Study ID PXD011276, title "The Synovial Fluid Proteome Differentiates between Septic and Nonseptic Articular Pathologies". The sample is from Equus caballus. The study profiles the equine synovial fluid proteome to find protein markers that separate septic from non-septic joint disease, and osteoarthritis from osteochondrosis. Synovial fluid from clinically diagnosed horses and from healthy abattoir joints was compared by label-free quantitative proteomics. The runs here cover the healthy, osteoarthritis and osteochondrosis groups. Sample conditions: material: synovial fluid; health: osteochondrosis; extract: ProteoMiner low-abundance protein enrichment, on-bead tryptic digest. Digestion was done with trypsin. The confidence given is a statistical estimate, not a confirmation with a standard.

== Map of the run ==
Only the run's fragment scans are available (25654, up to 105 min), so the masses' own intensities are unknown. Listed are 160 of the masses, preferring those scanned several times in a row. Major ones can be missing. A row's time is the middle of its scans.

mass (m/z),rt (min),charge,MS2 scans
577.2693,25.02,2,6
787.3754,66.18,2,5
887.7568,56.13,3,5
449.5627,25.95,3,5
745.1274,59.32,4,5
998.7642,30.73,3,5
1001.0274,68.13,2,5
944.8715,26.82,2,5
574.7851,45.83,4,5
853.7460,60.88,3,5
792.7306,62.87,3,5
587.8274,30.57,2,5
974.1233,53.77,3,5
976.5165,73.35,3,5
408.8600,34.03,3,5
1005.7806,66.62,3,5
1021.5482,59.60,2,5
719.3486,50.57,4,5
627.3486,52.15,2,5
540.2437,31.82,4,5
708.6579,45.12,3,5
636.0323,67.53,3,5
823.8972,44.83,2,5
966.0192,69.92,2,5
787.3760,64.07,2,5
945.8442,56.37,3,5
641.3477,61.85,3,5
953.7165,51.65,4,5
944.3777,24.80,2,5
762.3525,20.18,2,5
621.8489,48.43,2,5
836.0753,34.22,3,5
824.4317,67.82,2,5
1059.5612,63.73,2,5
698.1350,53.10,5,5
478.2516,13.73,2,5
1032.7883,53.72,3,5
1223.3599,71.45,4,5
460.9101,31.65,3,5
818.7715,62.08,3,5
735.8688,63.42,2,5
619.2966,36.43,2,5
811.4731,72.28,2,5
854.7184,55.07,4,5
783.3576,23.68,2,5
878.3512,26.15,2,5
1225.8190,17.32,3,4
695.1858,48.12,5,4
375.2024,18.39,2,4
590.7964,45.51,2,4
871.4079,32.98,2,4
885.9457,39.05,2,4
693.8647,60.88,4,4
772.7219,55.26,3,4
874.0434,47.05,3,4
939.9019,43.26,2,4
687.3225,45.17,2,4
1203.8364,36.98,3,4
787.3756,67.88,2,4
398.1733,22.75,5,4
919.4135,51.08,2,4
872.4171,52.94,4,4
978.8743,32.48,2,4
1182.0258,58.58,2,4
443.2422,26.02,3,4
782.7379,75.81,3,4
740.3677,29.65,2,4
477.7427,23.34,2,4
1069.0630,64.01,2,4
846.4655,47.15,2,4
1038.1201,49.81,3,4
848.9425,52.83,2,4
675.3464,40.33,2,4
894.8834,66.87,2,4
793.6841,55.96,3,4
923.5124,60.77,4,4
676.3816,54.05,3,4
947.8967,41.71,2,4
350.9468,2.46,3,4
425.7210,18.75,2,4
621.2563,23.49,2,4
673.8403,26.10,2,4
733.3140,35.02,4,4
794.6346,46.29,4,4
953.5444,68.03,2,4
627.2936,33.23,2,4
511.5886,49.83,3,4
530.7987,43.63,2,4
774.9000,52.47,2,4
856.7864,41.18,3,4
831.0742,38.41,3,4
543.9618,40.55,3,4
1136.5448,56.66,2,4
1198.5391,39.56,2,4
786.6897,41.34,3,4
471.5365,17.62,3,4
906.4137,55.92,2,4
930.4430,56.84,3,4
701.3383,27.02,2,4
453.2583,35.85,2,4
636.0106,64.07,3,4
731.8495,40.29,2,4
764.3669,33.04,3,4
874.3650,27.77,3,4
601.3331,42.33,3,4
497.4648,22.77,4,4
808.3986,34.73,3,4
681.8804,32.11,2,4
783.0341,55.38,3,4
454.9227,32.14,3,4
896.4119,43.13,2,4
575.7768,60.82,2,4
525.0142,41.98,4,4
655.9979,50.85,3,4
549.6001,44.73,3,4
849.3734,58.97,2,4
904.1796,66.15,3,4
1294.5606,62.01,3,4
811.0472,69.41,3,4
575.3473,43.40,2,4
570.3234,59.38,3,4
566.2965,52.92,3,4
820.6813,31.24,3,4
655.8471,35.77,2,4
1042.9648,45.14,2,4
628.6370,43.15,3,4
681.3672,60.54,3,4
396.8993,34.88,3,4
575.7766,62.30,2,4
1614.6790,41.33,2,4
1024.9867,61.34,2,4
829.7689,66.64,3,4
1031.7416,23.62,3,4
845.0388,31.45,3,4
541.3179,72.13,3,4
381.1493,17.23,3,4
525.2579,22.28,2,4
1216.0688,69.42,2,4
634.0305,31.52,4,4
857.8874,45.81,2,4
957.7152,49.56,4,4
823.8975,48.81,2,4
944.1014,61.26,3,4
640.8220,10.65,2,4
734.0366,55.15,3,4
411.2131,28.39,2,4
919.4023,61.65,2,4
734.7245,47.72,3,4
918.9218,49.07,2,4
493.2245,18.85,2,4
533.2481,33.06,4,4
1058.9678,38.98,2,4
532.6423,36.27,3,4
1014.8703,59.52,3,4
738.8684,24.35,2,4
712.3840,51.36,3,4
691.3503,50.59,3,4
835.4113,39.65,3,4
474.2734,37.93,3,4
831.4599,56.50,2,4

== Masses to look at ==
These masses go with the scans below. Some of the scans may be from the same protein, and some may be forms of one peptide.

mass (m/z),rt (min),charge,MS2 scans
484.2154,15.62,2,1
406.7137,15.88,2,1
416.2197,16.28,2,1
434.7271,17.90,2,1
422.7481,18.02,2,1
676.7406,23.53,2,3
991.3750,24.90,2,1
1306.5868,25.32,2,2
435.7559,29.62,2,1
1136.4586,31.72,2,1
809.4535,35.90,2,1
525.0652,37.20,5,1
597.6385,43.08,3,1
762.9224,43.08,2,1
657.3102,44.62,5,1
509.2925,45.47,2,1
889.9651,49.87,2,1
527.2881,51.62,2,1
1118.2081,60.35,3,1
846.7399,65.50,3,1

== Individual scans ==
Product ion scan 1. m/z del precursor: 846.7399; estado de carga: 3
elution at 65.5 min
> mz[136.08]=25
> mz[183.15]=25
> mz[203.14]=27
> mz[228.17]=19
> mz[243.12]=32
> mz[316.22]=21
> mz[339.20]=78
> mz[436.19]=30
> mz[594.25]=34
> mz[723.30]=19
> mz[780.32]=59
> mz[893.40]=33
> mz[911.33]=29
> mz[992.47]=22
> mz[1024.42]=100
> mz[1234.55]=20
Annotation:
b(9)+ 1024.42
int PLQ 339.20
y(7)+ 780.32
y(5)+ 594.25
y(8)+ 893.40
y(3)+ 436.19
b(8)+ 911.33
Imm-Y 136.08
y(9)+ 992.47
b(11)+ 1234.55
y(6)+ 723.30
Suggested sequence: C[Pyro-carbamidomethyl]YPHPGSELPLQALVLGEGTC[Carbamidomethyl]EK (0.35)
From: Insulin-like growth factor-binding protein 2 (IGFBP2, A0A3Q2HNV2), if the peptide is right

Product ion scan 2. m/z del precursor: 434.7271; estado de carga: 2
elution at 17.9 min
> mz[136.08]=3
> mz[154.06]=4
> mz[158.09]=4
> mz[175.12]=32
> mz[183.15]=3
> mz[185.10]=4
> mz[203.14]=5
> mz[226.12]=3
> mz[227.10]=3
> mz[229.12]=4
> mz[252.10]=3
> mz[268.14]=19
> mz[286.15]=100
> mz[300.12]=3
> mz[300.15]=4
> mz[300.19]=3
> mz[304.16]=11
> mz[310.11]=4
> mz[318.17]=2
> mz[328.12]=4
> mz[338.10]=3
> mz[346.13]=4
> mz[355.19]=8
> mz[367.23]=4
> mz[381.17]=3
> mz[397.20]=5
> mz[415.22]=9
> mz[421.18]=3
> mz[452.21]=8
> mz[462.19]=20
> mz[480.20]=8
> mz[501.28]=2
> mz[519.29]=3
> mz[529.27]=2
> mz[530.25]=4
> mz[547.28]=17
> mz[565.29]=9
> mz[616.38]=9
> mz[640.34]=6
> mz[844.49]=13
Annotation:
y(1)+ 175.12
y(5)+ 640.34
b(2)+ 229.12
b(3)+ 300.15
y(2)+ 328.12
y(1)-NH3+ 158.09
y(2)-H2O+ 310.11
Suggested sequence: LDALKER and an aluminium ion in place of three protons (+23.958 Da), position not fixed by the fragments (0.90)
From: Albumin (ALB, P35747)

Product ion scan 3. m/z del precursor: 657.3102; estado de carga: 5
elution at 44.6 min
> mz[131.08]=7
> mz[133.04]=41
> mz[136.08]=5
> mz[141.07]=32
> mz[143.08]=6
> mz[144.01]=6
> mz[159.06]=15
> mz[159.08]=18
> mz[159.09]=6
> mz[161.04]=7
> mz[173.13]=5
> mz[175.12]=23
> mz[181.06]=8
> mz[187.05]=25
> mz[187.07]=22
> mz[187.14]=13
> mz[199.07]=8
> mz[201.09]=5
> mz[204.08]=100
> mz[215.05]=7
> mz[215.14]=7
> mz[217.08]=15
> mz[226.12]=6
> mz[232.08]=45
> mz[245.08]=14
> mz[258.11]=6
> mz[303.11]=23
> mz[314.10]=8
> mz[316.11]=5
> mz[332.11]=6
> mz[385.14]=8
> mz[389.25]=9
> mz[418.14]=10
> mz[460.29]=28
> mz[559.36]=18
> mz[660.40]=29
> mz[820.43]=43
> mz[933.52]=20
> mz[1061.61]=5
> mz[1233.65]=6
Annotation:
a(2)+ 204.08
b(2)+ 232.08
y(7)+ 820.43
a(1)+ 133.04
int SA-H2O 141.07
y(6)+ 660.40
y(4)+ 460.29
y(1)+ 175.12
b(3)+ 303.11
int AD 187.07
y(8)+ 933.52
y(5)+ 559.36
int SA 159.08
int ES 217.08
int DE 245.08
int TL-CO 187.14
b(4)+ 418.14
y(3)+ 389.25
int ES-H2O 199.07
int DES-H2O 314.10
int SA-CO 131.08
int TL 215.14
y(11)+ 1233.65
int AA 143.08
int DES 332.11
int AAD 258.11
int AE 201.09
int ADE 316.11
y(9)+ 1061.61
Suggested sequence: C[Carbamidomethyl]AADESAENC[Carbamidomethyl]DKSLHTLFGDKLC[Carbamidomethyl]TVATLR (0.90)
From: Albumin (ALB, P35747)

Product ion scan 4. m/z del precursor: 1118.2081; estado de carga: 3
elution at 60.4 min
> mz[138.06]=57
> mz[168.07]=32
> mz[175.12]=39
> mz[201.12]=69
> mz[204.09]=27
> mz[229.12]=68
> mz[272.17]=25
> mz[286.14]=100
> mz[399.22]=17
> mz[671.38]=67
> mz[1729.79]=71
Annotation:
b(3)+ 286.14
y(16)+ 1729.79
a(2)+ 201.12
b(2)+ 229.12
y(6)+ 671.38
y(1)+ 175.12
y(2)+ 272.17
b(4)+ 399.22
Suggested sequence: DLGLTFLQGPQTQSHPGLGSEGC[Carbamidomethyl]WDQLSAPR (0.60)
From: Peptidoglycan recognition protein 2 (A0A3Q2HAH3), if the peptide is right

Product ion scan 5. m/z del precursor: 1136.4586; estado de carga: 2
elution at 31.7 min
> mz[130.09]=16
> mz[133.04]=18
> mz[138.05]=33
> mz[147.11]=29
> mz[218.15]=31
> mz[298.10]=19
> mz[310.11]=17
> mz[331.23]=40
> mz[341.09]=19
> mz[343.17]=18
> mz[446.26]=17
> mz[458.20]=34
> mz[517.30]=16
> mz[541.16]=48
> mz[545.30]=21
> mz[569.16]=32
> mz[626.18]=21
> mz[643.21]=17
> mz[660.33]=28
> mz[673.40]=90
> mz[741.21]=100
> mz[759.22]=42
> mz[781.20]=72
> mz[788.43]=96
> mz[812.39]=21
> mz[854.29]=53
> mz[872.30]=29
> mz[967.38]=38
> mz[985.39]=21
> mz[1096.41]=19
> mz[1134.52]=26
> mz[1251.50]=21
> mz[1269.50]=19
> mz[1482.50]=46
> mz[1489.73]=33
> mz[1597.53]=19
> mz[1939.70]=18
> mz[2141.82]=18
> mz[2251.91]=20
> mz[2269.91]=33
Annotation:
b(6)-H2O+ 741.21
y(7)+ 788.43
y(6)+ 673.40
b(7)-H2O+ 854.29
b(6)+ 759.22
y(3)+ 331.23
b(8)-H2O+ 967.38
int DRAD 458.20
b(4)-H2O+ 569.16
y(2)+ 218.15
b(7)+ 872.30
y(1)+ 147.11
b(8)+ 985.39
b(5)-H2O+ 626.18
b(9)-H2O+ 1096.41
y(11)-H2O+ 1269.50
int C[Carbamidomethyl]H 298.10
Imm-C(cam) 133.04
int DRA 343.17
y(4)+ 446.26
int HGD 310.11
y(1)-NH3+ 130.09
y(5)+ 517.30
Suggested sequence: EC[Carbamidomethyl]C[Carbamidomethyl]HGDLLEC[Carbamidomethyl]ADDRADLAK + an aluminium ion in place of three protons (+23.958 Da) (site open) (0.90)
From: Albumin (ALB, P35747)

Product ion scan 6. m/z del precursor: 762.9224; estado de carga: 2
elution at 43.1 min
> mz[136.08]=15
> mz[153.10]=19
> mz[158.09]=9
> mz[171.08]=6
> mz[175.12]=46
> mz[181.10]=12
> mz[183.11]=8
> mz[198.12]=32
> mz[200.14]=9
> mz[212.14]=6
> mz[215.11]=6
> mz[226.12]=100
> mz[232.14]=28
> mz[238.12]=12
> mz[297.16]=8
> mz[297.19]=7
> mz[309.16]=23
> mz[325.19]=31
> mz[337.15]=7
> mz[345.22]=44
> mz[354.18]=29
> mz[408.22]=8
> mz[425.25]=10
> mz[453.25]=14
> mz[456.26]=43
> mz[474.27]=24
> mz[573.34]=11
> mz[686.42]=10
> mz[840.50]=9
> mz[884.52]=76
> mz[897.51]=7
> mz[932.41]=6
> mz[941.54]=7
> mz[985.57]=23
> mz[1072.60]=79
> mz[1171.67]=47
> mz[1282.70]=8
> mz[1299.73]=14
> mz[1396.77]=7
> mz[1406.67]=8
Annotation:
b(2)+ 226.12
y(10)+ 1072.60
y(8)+ 884.52
y(11)+ 1171.67
y(1)+ 175.12
y(3)+ 345.22
y(4)-H2O+ 456.26
a(2)+ 198.12
int PQV 325.19
b(3)+ 354.18
y(2)+ 232.14
y(4)+ 474.27
y(9)+ 985.57
b(4)+ 453.25
y(12)+ 1299.73
y(5)+ 573.34
y(6)+ 686.42
a(4)+ 425.25
y(1)-NH3+ 158.09
y(12)-NH3+ 1282.70
b(3)-NH3+ 337.15
y(13)+ 1396.77
y(2)-NH3+ 215.11
Suggested sequence: [Carbamidomethyl]-APQVSTPTLVEIGR (0.80)
From: Albumin (ALB, P35747), if the peptide is right

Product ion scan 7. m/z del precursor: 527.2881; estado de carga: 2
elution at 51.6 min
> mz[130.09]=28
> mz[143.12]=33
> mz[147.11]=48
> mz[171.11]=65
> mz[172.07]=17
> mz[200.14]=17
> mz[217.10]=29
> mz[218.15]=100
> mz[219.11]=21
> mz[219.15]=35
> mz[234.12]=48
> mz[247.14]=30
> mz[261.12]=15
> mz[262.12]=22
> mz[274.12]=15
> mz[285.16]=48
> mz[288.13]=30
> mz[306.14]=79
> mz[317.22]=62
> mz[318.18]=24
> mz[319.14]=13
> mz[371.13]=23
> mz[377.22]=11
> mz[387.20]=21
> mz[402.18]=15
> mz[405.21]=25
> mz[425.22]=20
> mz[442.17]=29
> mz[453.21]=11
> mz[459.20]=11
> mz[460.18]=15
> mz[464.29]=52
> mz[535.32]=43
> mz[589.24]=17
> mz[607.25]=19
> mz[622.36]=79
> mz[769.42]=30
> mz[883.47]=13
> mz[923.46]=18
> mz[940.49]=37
Annotation:
y(2)+ 218.15
int FSA 306.14
y(6)+ 622.36
b(2)+ 171.11
y(3)+ 317.22
y(4)+ 464.29
y(1)+ 147.11
int NF-CO 234.12
b(3)+ 285.16
y(5)+ 535.32
y(9)+ 940.49
int FV-CO 219.15
a(2)+ 143.12
int FSA-H2O 288.13
int FV 247.14
y(7)+ 769.42
y(1)-NH3+ 130.09
int SAFV 405.21
int AFV 318.18
int NF 262.12
int AF 219.11
y(9)-NH3+ 923.46
y(2)-H2O+ 200.14
int GN 172.07
int GNF 319.14
y(8)+ 883.47
int FSAF 453.21
Suggested sequence: LGNFSAFVAK (0.99)
From: Albumin (ALB, P35747)

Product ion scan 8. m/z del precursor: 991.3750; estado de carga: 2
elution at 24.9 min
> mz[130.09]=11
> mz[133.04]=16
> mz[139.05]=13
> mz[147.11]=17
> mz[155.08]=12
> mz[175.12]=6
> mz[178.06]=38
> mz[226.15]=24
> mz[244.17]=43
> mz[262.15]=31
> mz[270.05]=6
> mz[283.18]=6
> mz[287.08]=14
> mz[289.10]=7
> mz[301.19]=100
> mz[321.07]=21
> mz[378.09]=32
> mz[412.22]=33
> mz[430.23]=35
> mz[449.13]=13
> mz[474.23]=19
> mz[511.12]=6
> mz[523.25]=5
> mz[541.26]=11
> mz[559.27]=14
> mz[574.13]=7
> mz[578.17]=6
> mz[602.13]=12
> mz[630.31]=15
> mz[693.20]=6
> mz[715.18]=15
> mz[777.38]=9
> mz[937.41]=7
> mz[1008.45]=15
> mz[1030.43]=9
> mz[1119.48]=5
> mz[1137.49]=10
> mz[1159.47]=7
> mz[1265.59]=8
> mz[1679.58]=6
Annotation:
y(3)+ 301.19
y(2)+ 244.17
y(4)+ 430.23
y(4)-H2O+ 412.22
b(3)+ 378.09
y(2)-H2O+ 226.15
b(2)+ 321.07
y(1)+ 147.11
a(1)+ 133.04
y(6)+ 630.31
y(9)+ 1008.45
y(5)+ 559.27
b(4)+ 449.13
int GP 155.08
b(5)+ 602.13
y(1)-NH3+ 130.09
y(5)-H2O+ 541.26
y(10)+ 1137.49
y(7)+ 777.38
y(11)+ 1265.59
a(5)+ 574.13
int C[Carbamidomethyl]GA 289.10
y(8)+ 937.41
y(3)-H2O+ 283.18
y(10)-H2O+ 1119.48
Suggested sequence: C[Carbamidomethyl]C[Carbamidomethyl]GAEDKEAC[Carbamidomethyl]FAEEGPK, carrying an aluminium ion in place of three protons (+23.958 Da) at an undetermined site (0.90)
From: a variant or close relative of Albumin (ALB, P35747)

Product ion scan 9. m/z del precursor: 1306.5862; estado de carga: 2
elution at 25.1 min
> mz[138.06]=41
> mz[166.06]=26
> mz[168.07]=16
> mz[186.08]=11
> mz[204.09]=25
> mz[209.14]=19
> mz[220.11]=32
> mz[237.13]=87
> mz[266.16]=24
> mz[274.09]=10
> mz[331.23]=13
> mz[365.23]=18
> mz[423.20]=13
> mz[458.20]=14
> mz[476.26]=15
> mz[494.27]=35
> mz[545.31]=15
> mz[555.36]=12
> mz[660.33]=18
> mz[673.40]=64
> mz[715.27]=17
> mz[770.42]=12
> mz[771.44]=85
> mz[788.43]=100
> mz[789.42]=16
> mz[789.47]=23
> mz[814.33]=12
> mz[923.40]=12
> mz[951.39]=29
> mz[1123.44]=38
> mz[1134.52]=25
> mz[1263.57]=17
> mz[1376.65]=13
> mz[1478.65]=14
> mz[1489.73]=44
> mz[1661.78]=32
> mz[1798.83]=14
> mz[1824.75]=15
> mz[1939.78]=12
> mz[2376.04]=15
Compared with scan 5, the neutral mass is about 340.26 Da heavier. Recurring here: scan 5's y(3)+, y(6)+ and y(7)+.
Annotation:
y(7)+ 788.43
b(2)+ 237.13
y(6)+ 673.40
y(13)+ 1489.73
b(9)+ 1123.44
b(4)+ 494.27
y(15)+ 1661.78
b(7)+ 951.39
y(10)+ 1134.52
int HK 266.16
a(2)+ 209.14
b(3)+ 365.23
y(11)+ 1263.57
b(15)+ 1824.75
b(4)-H2O+ 476.26
y(20)+ 2376.04
int ADDR 458.20
b(12)+ 1478.65
y(16)+ 1798.83
y(3)+ 331.23
y(12)+ 1376.65
int HGDL 423.20
b(6)+ 814.33
a(7)+ 923.40
b(16)+ 1939.78
y(7)-H2O+ 770.42
Suggested sequence: VHKEC[Carbamidomethyl]C[Carbamidomethyl]HGDLLEC[Carbamidomethyl]ADDRADLAK (0.99)
From: Albumin (ALB, P35747)

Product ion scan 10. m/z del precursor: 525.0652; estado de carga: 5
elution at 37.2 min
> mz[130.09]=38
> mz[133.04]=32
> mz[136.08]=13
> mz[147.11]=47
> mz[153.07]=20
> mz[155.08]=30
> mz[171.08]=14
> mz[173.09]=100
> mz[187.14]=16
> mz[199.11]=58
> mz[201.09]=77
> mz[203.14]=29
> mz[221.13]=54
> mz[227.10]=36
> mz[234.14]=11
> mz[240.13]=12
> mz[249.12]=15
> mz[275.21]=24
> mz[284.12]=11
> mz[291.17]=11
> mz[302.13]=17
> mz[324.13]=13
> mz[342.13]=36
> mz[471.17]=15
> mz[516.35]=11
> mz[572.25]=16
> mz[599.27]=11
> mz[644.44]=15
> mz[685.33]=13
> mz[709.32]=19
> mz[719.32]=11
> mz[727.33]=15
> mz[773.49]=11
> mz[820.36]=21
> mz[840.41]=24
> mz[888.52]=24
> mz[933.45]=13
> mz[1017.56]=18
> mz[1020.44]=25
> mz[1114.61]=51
Annotation:
a(2)+ 173.09
b(2)+ 201.09
int PE-CO 199.11
int TF-CO 221.13
y(9)+ 1114.61
y(1)+ 147.11
y(1)-NH3+ 130.09
int PED 342.13
int PE 227.10
Imm-C(cam) 133.04
b(9)+ 1020.44
y(7)+ 888.52
y(2)+ 275.21
y(8)+ 1017.56
b(3)+ 302.13
int PEDEKQ 727.33
int TF 249.12
y(5)+ 644.44
int HAD 324.13
y(4)+ 516.35
y(6)+ 773.49
int PEDEK 599.27
b(3)-H2O+ 284.12
Suggested sequence: AETFTFHADIC[Carbamidomethyl]TLPEDEKQIKK (0.99)
From: Albumin (ALB, P35747)

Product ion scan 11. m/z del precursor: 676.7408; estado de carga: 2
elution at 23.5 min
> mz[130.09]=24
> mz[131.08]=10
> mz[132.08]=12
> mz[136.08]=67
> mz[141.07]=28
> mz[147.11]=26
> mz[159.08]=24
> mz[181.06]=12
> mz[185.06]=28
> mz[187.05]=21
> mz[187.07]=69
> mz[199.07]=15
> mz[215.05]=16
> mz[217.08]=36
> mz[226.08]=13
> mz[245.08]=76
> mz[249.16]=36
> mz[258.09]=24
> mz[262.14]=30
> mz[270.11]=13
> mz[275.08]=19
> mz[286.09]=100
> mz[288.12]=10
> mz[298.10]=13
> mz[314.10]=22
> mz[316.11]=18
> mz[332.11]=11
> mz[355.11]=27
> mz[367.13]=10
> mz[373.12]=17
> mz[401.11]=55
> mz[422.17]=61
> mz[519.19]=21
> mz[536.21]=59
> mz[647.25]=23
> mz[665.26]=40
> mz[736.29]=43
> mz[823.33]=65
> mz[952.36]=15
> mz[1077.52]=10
Annotation:
b(3)+ 286.09
int DE 245.08
int AD 187.07
y(7)+ 823.33
y(3)+ 422.17
y(4)+ 536.21
b(4)+ 401.11
y(6)+ 736.29
y(5)+ 665.26
int ES 217.08
y(2)+ 262.14
int SA-H2O 141.07
y(1)+ 147.11
int SA 159.08
y(1)-NH3+ 130.09
a(3)+ 258.09
y(5)-H2O+ 647.25
int DES-H2O 314.10
y(4)-NH3+ 519.19
a(2)+ 187.05
int NC[Carbamidomethyl] 275.08
int ADE 316.11
a(4)+ 373.12
b(2)+ 215.05
y(8)+ 952.36
int ES-H2O 199.07
int ESA-H2O 270.11
int ADE-H2O 298.10
int DES 332.11
int SA-CO 131.08
int ESA 288.12
Suggested sequence: C[Pyro-carbamidomethyl]AADESAENC[Carbamidomethyl]DK (0.75)
From: Albumin (ALB, P35747), if the peptide is right

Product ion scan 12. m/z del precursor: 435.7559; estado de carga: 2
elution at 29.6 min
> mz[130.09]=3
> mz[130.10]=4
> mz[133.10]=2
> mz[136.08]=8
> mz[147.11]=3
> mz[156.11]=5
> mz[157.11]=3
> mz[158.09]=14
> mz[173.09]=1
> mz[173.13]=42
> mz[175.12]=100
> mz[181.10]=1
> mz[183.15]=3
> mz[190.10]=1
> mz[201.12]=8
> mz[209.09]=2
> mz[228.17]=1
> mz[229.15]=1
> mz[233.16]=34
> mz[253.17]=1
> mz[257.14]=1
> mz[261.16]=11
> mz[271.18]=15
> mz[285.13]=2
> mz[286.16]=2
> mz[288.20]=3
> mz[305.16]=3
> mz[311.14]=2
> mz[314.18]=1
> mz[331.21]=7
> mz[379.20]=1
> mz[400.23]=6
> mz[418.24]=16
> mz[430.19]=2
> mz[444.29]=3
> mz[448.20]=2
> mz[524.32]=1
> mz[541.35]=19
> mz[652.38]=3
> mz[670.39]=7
Annotation:
y(1)+ 175.12
a(2)+ 173.13
y(5)+ 541.35
y(5)++ 271.18
y(1)-NH3+ 158.09
b(2)+ 201.12
y(6)+ 670.39
y(4)+ 444.29
y(6)-H2O+ 652.38
y(1)-H2O+ 157.11
y(5)-NH3+ 524.32
Suggested sequence: LSEPVAVR (0.90)
From: UTP20 small subunit processome component (UTP20, F7CL45)

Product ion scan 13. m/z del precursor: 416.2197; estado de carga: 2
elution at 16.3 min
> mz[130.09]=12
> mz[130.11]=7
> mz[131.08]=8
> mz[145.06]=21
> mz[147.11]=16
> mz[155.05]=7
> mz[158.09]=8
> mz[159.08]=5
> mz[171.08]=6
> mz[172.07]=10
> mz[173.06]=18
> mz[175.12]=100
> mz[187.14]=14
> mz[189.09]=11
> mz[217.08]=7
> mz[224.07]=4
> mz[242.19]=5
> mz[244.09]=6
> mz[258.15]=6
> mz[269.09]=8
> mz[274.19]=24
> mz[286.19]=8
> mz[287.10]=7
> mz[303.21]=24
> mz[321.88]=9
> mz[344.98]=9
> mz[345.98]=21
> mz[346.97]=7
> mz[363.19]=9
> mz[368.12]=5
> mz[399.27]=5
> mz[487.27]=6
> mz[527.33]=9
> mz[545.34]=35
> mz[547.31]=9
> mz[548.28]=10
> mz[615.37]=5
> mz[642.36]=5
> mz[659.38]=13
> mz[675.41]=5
Annotation:
y(1)+ 175.12
y(4)+ 545.34
y(2)+ 303.21
a(2)+ 145.06
b(2)+ 173.06
y(5)+ 659.38
int GN 172.07
y(4)-H2O+ 527.33
y(2)-NH3+ 286.19
y(1)-NH3+ 158.09
b(3)-H2O+ 269.09
b(2)-H2O+ 155.05
b(3)+ 287.10
int NE 244.09
y(3)-NH3+ 399.27
int IK 242.19
y(5)-NH3+ 642.36
Suggested sequence: DGNEIKR (0.90)
From: Fibromodulin (FMOD, A2Q126)

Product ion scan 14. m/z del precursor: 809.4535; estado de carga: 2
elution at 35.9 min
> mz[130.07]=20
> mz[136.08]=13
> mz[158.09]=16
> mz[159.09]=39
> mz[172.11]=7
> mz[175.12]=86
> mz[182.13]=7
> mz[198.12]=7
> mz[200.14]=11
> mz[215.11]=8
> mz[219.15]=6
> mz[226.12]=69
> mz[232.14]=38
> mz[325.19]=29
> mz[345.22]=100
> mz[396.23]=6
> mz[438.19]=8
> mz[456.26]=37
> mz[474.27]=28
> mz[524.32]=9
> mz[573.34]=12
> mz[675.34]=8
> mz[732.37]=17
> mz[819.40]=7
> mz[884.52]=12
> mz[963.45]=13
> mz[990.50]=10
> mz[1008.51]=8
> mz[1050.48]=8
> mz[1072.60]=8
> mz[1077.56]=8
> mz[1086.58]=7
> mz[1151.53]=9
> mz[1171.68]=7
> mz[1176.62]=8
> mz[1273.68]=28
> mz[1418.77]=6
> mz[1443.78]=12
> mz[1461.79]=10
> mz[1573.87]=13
Annotation: -
Suggested sequence: none found

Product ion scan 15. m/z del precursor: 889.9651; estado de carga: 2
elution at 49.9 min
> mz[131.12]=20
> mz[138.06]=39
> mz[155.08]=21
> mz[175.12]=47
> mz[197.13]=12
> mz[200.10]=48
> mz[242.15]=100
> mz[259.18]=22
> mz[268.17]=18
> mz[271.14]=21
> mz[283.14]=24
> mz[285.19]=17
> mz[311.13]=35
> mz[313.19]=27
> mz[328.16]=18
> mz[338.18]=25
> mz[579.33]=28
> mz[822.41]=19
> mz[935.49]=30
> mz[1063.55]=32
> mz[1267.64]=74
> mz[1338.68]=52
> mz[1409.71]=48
Annotation:
b(3)+ 242.15
y(10)+ 1267.64
y(11)+ 1338.68
int QA 200.10
y(12)+ 1409.71
y(1)+ 175.12
y(8)+ 1063.55
y(7)+ 935.49
y(4)+ 579.33
int ALQ 313.19
y(2)+ 338.18
int QAA 271.14
y(6)+ 822.41
int QAAG 328.16
Suggested sequence: GALQAAGFQLNEQLYR (0.99)
From: a variant or close relative of Calpain small subunit 1 (CAPNS1, A0A3Q2KXP3)

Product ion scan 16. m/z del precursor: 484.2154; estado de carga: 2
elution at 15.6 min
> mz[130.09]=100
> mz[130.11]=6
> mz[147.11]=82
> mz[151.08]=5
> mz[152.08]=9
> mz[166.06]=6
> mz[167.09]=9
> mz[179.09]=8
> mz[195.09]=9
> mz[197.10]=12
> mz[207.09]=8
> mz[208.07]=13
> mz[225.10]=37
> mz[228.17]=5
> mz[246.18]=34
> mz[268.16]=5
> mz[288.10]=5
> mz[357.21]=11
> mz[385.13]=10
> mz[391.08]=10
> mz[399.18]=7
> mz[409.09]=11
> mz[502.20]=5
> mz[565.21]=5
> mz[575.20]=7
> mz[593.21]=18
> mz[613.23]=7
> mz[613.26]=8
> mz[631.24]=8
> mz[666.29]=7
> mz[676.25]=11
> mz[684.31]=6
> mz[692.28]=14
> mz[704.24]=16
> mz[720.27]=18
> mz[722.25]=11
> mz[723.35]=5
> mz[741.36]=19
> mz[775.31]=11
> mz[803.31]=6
Annotation:
y(1)-NH3+ 130.09
y(1)+ 147.11
b(2)+ 225.10
y(2)+ 246.18
b(6)-H2O+ 704.24
a(2)+ 197.10
b(6)+ 722.25
b(3)+ 385.13
b(2)-H2O+ 207.09
y(3)+ 399.18
b(7)-H2O+ 803.31
y(2)-H2O+ 228.17
Suggested sequence: SHC[Carbamidomethyl]IAEVK, carrying an aluminium ion in place of three protons (+23.958 Da) at an undetermined site (0.90)
From: Albumin (ALB, P35747)

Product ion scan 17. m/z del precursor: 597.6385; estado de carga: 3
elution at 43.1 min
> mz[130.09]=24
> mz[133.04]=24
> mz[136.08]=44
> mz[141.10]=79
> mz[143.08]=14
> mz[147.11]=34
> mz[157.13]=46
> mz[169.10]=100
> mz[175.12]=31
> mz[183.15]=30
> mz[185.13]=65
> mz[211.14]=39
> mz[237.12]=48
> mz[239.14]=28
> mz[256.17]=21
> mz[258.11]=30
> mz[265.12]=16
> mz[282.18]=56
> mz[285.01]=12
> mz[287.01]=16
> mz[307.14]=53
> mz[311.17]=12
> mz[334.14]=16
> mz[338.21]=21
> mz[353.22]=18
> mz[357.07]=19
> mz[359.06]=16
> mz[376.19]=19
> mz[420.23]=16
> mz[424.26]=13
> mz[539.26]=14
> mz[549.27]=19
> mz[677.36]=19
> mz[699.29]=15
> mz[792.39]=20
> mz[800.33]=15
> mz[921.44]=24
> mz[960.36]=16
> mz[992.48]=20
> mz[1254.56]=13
Annotation:
b(3)+ 282.18
y(2)+ 307.14
b(2)+ 211.14
y(1)+ 147.11
a(2)+ 183.15
int AAD 258.11
y(7)+ 921.44
Imm-C(cam) 133.04
y(1)-NH3+ 130.09
int ALA 256.17
y(6)+ 792.39
y(8)+ 992.48
y(5)+ 677.36
y(4)+ 549.27
int PALA 353.22
int ADF 334.14
y(3)+ 420.23
int PALAA 424.26
y(10)+ 1254.56
Suggested sequence: LPALAADFAEDKEIC[Carbamidomethyl]K (0.99)
From: Albumin (ALB, P35747)

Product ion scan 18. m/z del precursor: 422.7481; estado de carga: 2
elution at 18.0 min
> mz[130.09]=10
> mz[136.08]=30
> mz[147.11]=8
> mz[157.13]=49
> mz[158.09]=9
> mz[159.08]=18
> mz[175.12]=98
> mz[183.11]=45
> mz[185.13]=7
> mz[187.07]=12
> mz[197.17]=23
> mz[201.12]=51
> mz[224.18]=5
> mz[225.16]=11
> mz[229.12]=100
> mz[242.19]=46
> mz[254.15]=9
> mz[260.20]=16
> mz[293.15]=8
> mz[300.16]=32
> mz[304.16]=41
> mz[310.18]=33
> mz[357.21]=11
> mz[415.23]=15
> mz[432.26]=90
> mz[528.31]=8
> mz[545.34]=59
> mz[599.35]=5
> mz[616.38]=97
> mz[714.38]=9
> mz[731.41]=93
Against scan 2, the neutral mass is about 23.96 Da lighter. Shared peaks include scan 2's b(2)+, b(3)+ and y(1)+. Moved by the same mass: that scan's y(2)+ to 304.16, y(5)+ to 616.38.
Annotation:
b(2)+ 229.12
y(1)+ 175.12
y(5)+ 616.38
y(6)+ 731.41
y(3)+ 432.26
y(4)+ 545.34
a(2)+ 201.12
int AL-CO 157.13
int LK 242.19
y(2)+ 304.16
b(3)+ 300.16
int DA-CO 159.08
y(3)-NH3+ 415.23
int DA 187.07
y(6)-NH3+ 714.38
y(1)-NH3+ 158.09
y(4)-NH3+ 528.31
int AL 185.13
y(5)-NH3+ 599.35
Suggested sequence: LDALKER (0.99)
From: Albumin (ALB, P35747)

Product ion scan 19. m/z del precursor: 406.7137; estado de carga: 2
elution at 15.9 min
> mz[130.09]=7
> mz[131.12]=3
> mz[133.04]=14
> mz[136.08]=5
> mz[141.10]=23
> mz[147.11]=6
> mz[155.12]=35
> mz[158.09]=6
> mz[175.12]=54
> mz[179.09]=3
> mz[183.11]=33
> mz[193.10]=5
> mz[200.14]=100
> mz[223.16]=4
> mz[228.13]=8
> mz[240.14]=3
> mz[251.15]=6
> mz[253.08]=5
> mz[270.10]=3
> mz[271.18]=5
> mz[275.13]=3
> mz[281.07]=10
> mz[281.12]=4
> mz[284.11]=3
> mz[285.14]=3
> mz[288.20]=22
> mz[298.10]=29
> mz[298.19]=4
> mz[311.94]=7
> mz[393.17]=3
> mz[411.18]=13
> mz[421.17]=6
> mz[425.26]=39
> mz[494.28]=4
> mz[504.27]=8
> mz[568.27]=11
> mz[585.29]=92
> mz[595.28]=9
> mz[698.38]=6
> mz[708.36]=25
Annotation:
a(3)+ 200.14
y(4)+ 585.29
y(1)+ 175.12
y(3)+ 425.26
int C[Carbamidomethyl]H 298.10
y(2)+ 288.20
Imm-C(cam) 133.04
int LC[Carbamidomethyl]H 411.18
y(4)-NH3+ 568.27
b(3)+ 228.13
int HL 251.15
y(1)-NH3+ 158.09
y(5)+ 698.38
y(2)-NH3+ 271.18
int HL-CO 223.16
int C[Carbamidomethyl]H-CO 270.10
Suggested sequence: GGLC[Carbamidomethyl]HLR (0.99)
From: G protein regulated inducer of neurite outgrowth 2 (GPRIN2, A0A9L0TKR1)

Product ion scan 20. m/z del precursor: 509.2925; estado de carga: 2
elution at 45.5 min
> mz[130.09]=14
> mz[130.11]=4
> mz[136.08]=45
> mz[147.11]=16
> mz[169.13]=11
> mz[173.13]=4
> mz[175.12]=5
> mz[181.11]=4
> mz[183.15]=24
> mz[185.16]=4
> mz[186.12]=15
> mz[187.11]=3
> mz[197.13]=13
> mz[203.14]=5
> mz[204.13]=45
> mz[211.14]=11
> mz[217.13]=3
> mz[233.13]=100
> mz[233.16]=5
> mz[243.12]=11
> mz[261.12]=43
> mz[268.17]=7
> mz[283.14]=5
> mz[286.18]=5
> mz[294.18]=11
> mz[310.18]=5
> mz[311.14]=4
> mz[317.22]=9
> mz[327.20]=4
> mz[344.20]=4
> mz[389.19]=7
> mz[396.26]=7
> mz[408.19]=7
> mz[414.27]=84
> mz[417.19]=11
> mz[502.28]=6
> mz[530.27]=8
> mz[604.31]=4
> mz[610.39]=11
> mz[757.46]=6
Annotation:
a(2)+ 233.13
y(4)+ 414.27
Imm-Y 136.08
y(2)+ 204.13
b(2)+ 261.12
int PI-CO 183.15
y(1)+ 147.11
y(2)-H2O+ 186.12
y(1)-NH3+ 130.09
int PV 197.13
int PVP 294.18
int PI 211.14
int PV-CO 169.13
y(6)+ 610.39
y(3)+ 317.22
int PIG 268.17
y(4)-H2O+ 396.26
b(3)+ 408.19
y(7)+ 757.46
int YF-CO 283.14
int YF 311.14
b(5)+ 604.31
int FPV 344.20
y(2)-NH3+ 187.11
Suggested sequence: PYFPVPIGK (0.85)
From: Complement factor H (CFH, F7E3H8)

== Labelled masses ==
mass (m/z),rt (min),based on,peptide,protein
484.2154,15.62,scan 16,"SHC[Carbamidomethyl]IAEVK and an aluminium ion in place of three protons (+23.958 Da), position not fixed by the fragments",ALB
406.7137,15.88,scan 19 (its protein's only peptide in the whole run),GGLC[Carbamidomethyl]HLR,GPRIN2 (rests on one peptide)
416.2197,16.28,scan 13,DGNEIKR,FMOD
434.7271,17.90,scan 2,LDALKER + an aluminium ion in place of three protons (+23.958 Da) (site open),ALB
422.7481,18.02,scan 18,LDALKER,ALB
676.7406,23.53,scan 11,C[Pyro-carbamidomethyl]AADESAENC[Carbamidomethyl]DK (uncertain),"ALB, if the peptide is right"
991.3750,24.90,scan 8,C[Carbamidomethyl]C[Carbamidomethyl]GAEDKEAC[Carbamidomethyl]FAEEGPK with an aluminium ion in place of three protons (+23.958 Da); the site is not settled,a variant or close relative of ALB
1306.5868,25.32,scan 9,VHKEC[Carbamidomethyl]C[Carbamidomethyl]HGDLLEC[Carbamidomethyl]ADDRADLAK,ALB
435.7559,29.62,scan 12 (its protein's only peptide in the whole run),LSEPVAVR,UTP20 (rests on one peptide)
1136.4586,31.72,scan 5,EC[Carbamidomethyl]C[Carbamidomethyl]HGDLLEC[Carbamidomethyl]ADDRADLAK + an aluminium ion in place of three protons (+23.958 Da) (site open),ALB
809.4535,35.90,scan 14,unassigned,-
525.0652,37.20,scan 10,AETFTFHADIC[Carbamidomethyl]TLPEDEKQIKK,ALB
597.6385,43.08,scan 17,LPALAADFAEDKEIC[Carbamidomethyl]K,ALB
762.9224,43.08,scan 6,[Carbamidomethyl]-APQVSTPTLVEIGR (uncertain),"ALB, if the peptide is right"
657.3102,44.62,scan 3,C[Carbamidomethyl]AADESAENC[Carbamidomethyl]DKSLHTLFGDKLC[Carbamidomethyl]TVATLR,ALB
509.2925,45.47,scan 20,PYFPVPIGK,CFH
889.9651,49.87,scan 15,GALQAAGFQLNEQLYR,a variant or close relative of CAPNS1
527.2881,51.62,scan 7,LGNFSAFVAK,ALB
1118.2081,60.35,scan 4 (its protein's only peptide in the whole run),DLGLTFLQGPQTQSHPGLGSEGC[Carbamidomethyl]WDQLSAPR (uncertain),"Peptidoglycan recognition protein 2 (A0A3Q2HAH3), if the peptide is right (rests on one peptide)"
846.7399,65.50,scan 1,C[Pyro-carbamidomethyl]YPHPGSELPLQALVLGEGTC[Carbamidomethyl]EK (only a guess),"IGFBP2, if the peptide is right"

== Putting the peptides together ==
- Scans 2, 3, 5, 7, 8, 9, 10, 16, 17 and 18: 9 peptides of Albumin (ALB, P35747) or of its close relatives. Scans 6 and 11 may belong here too.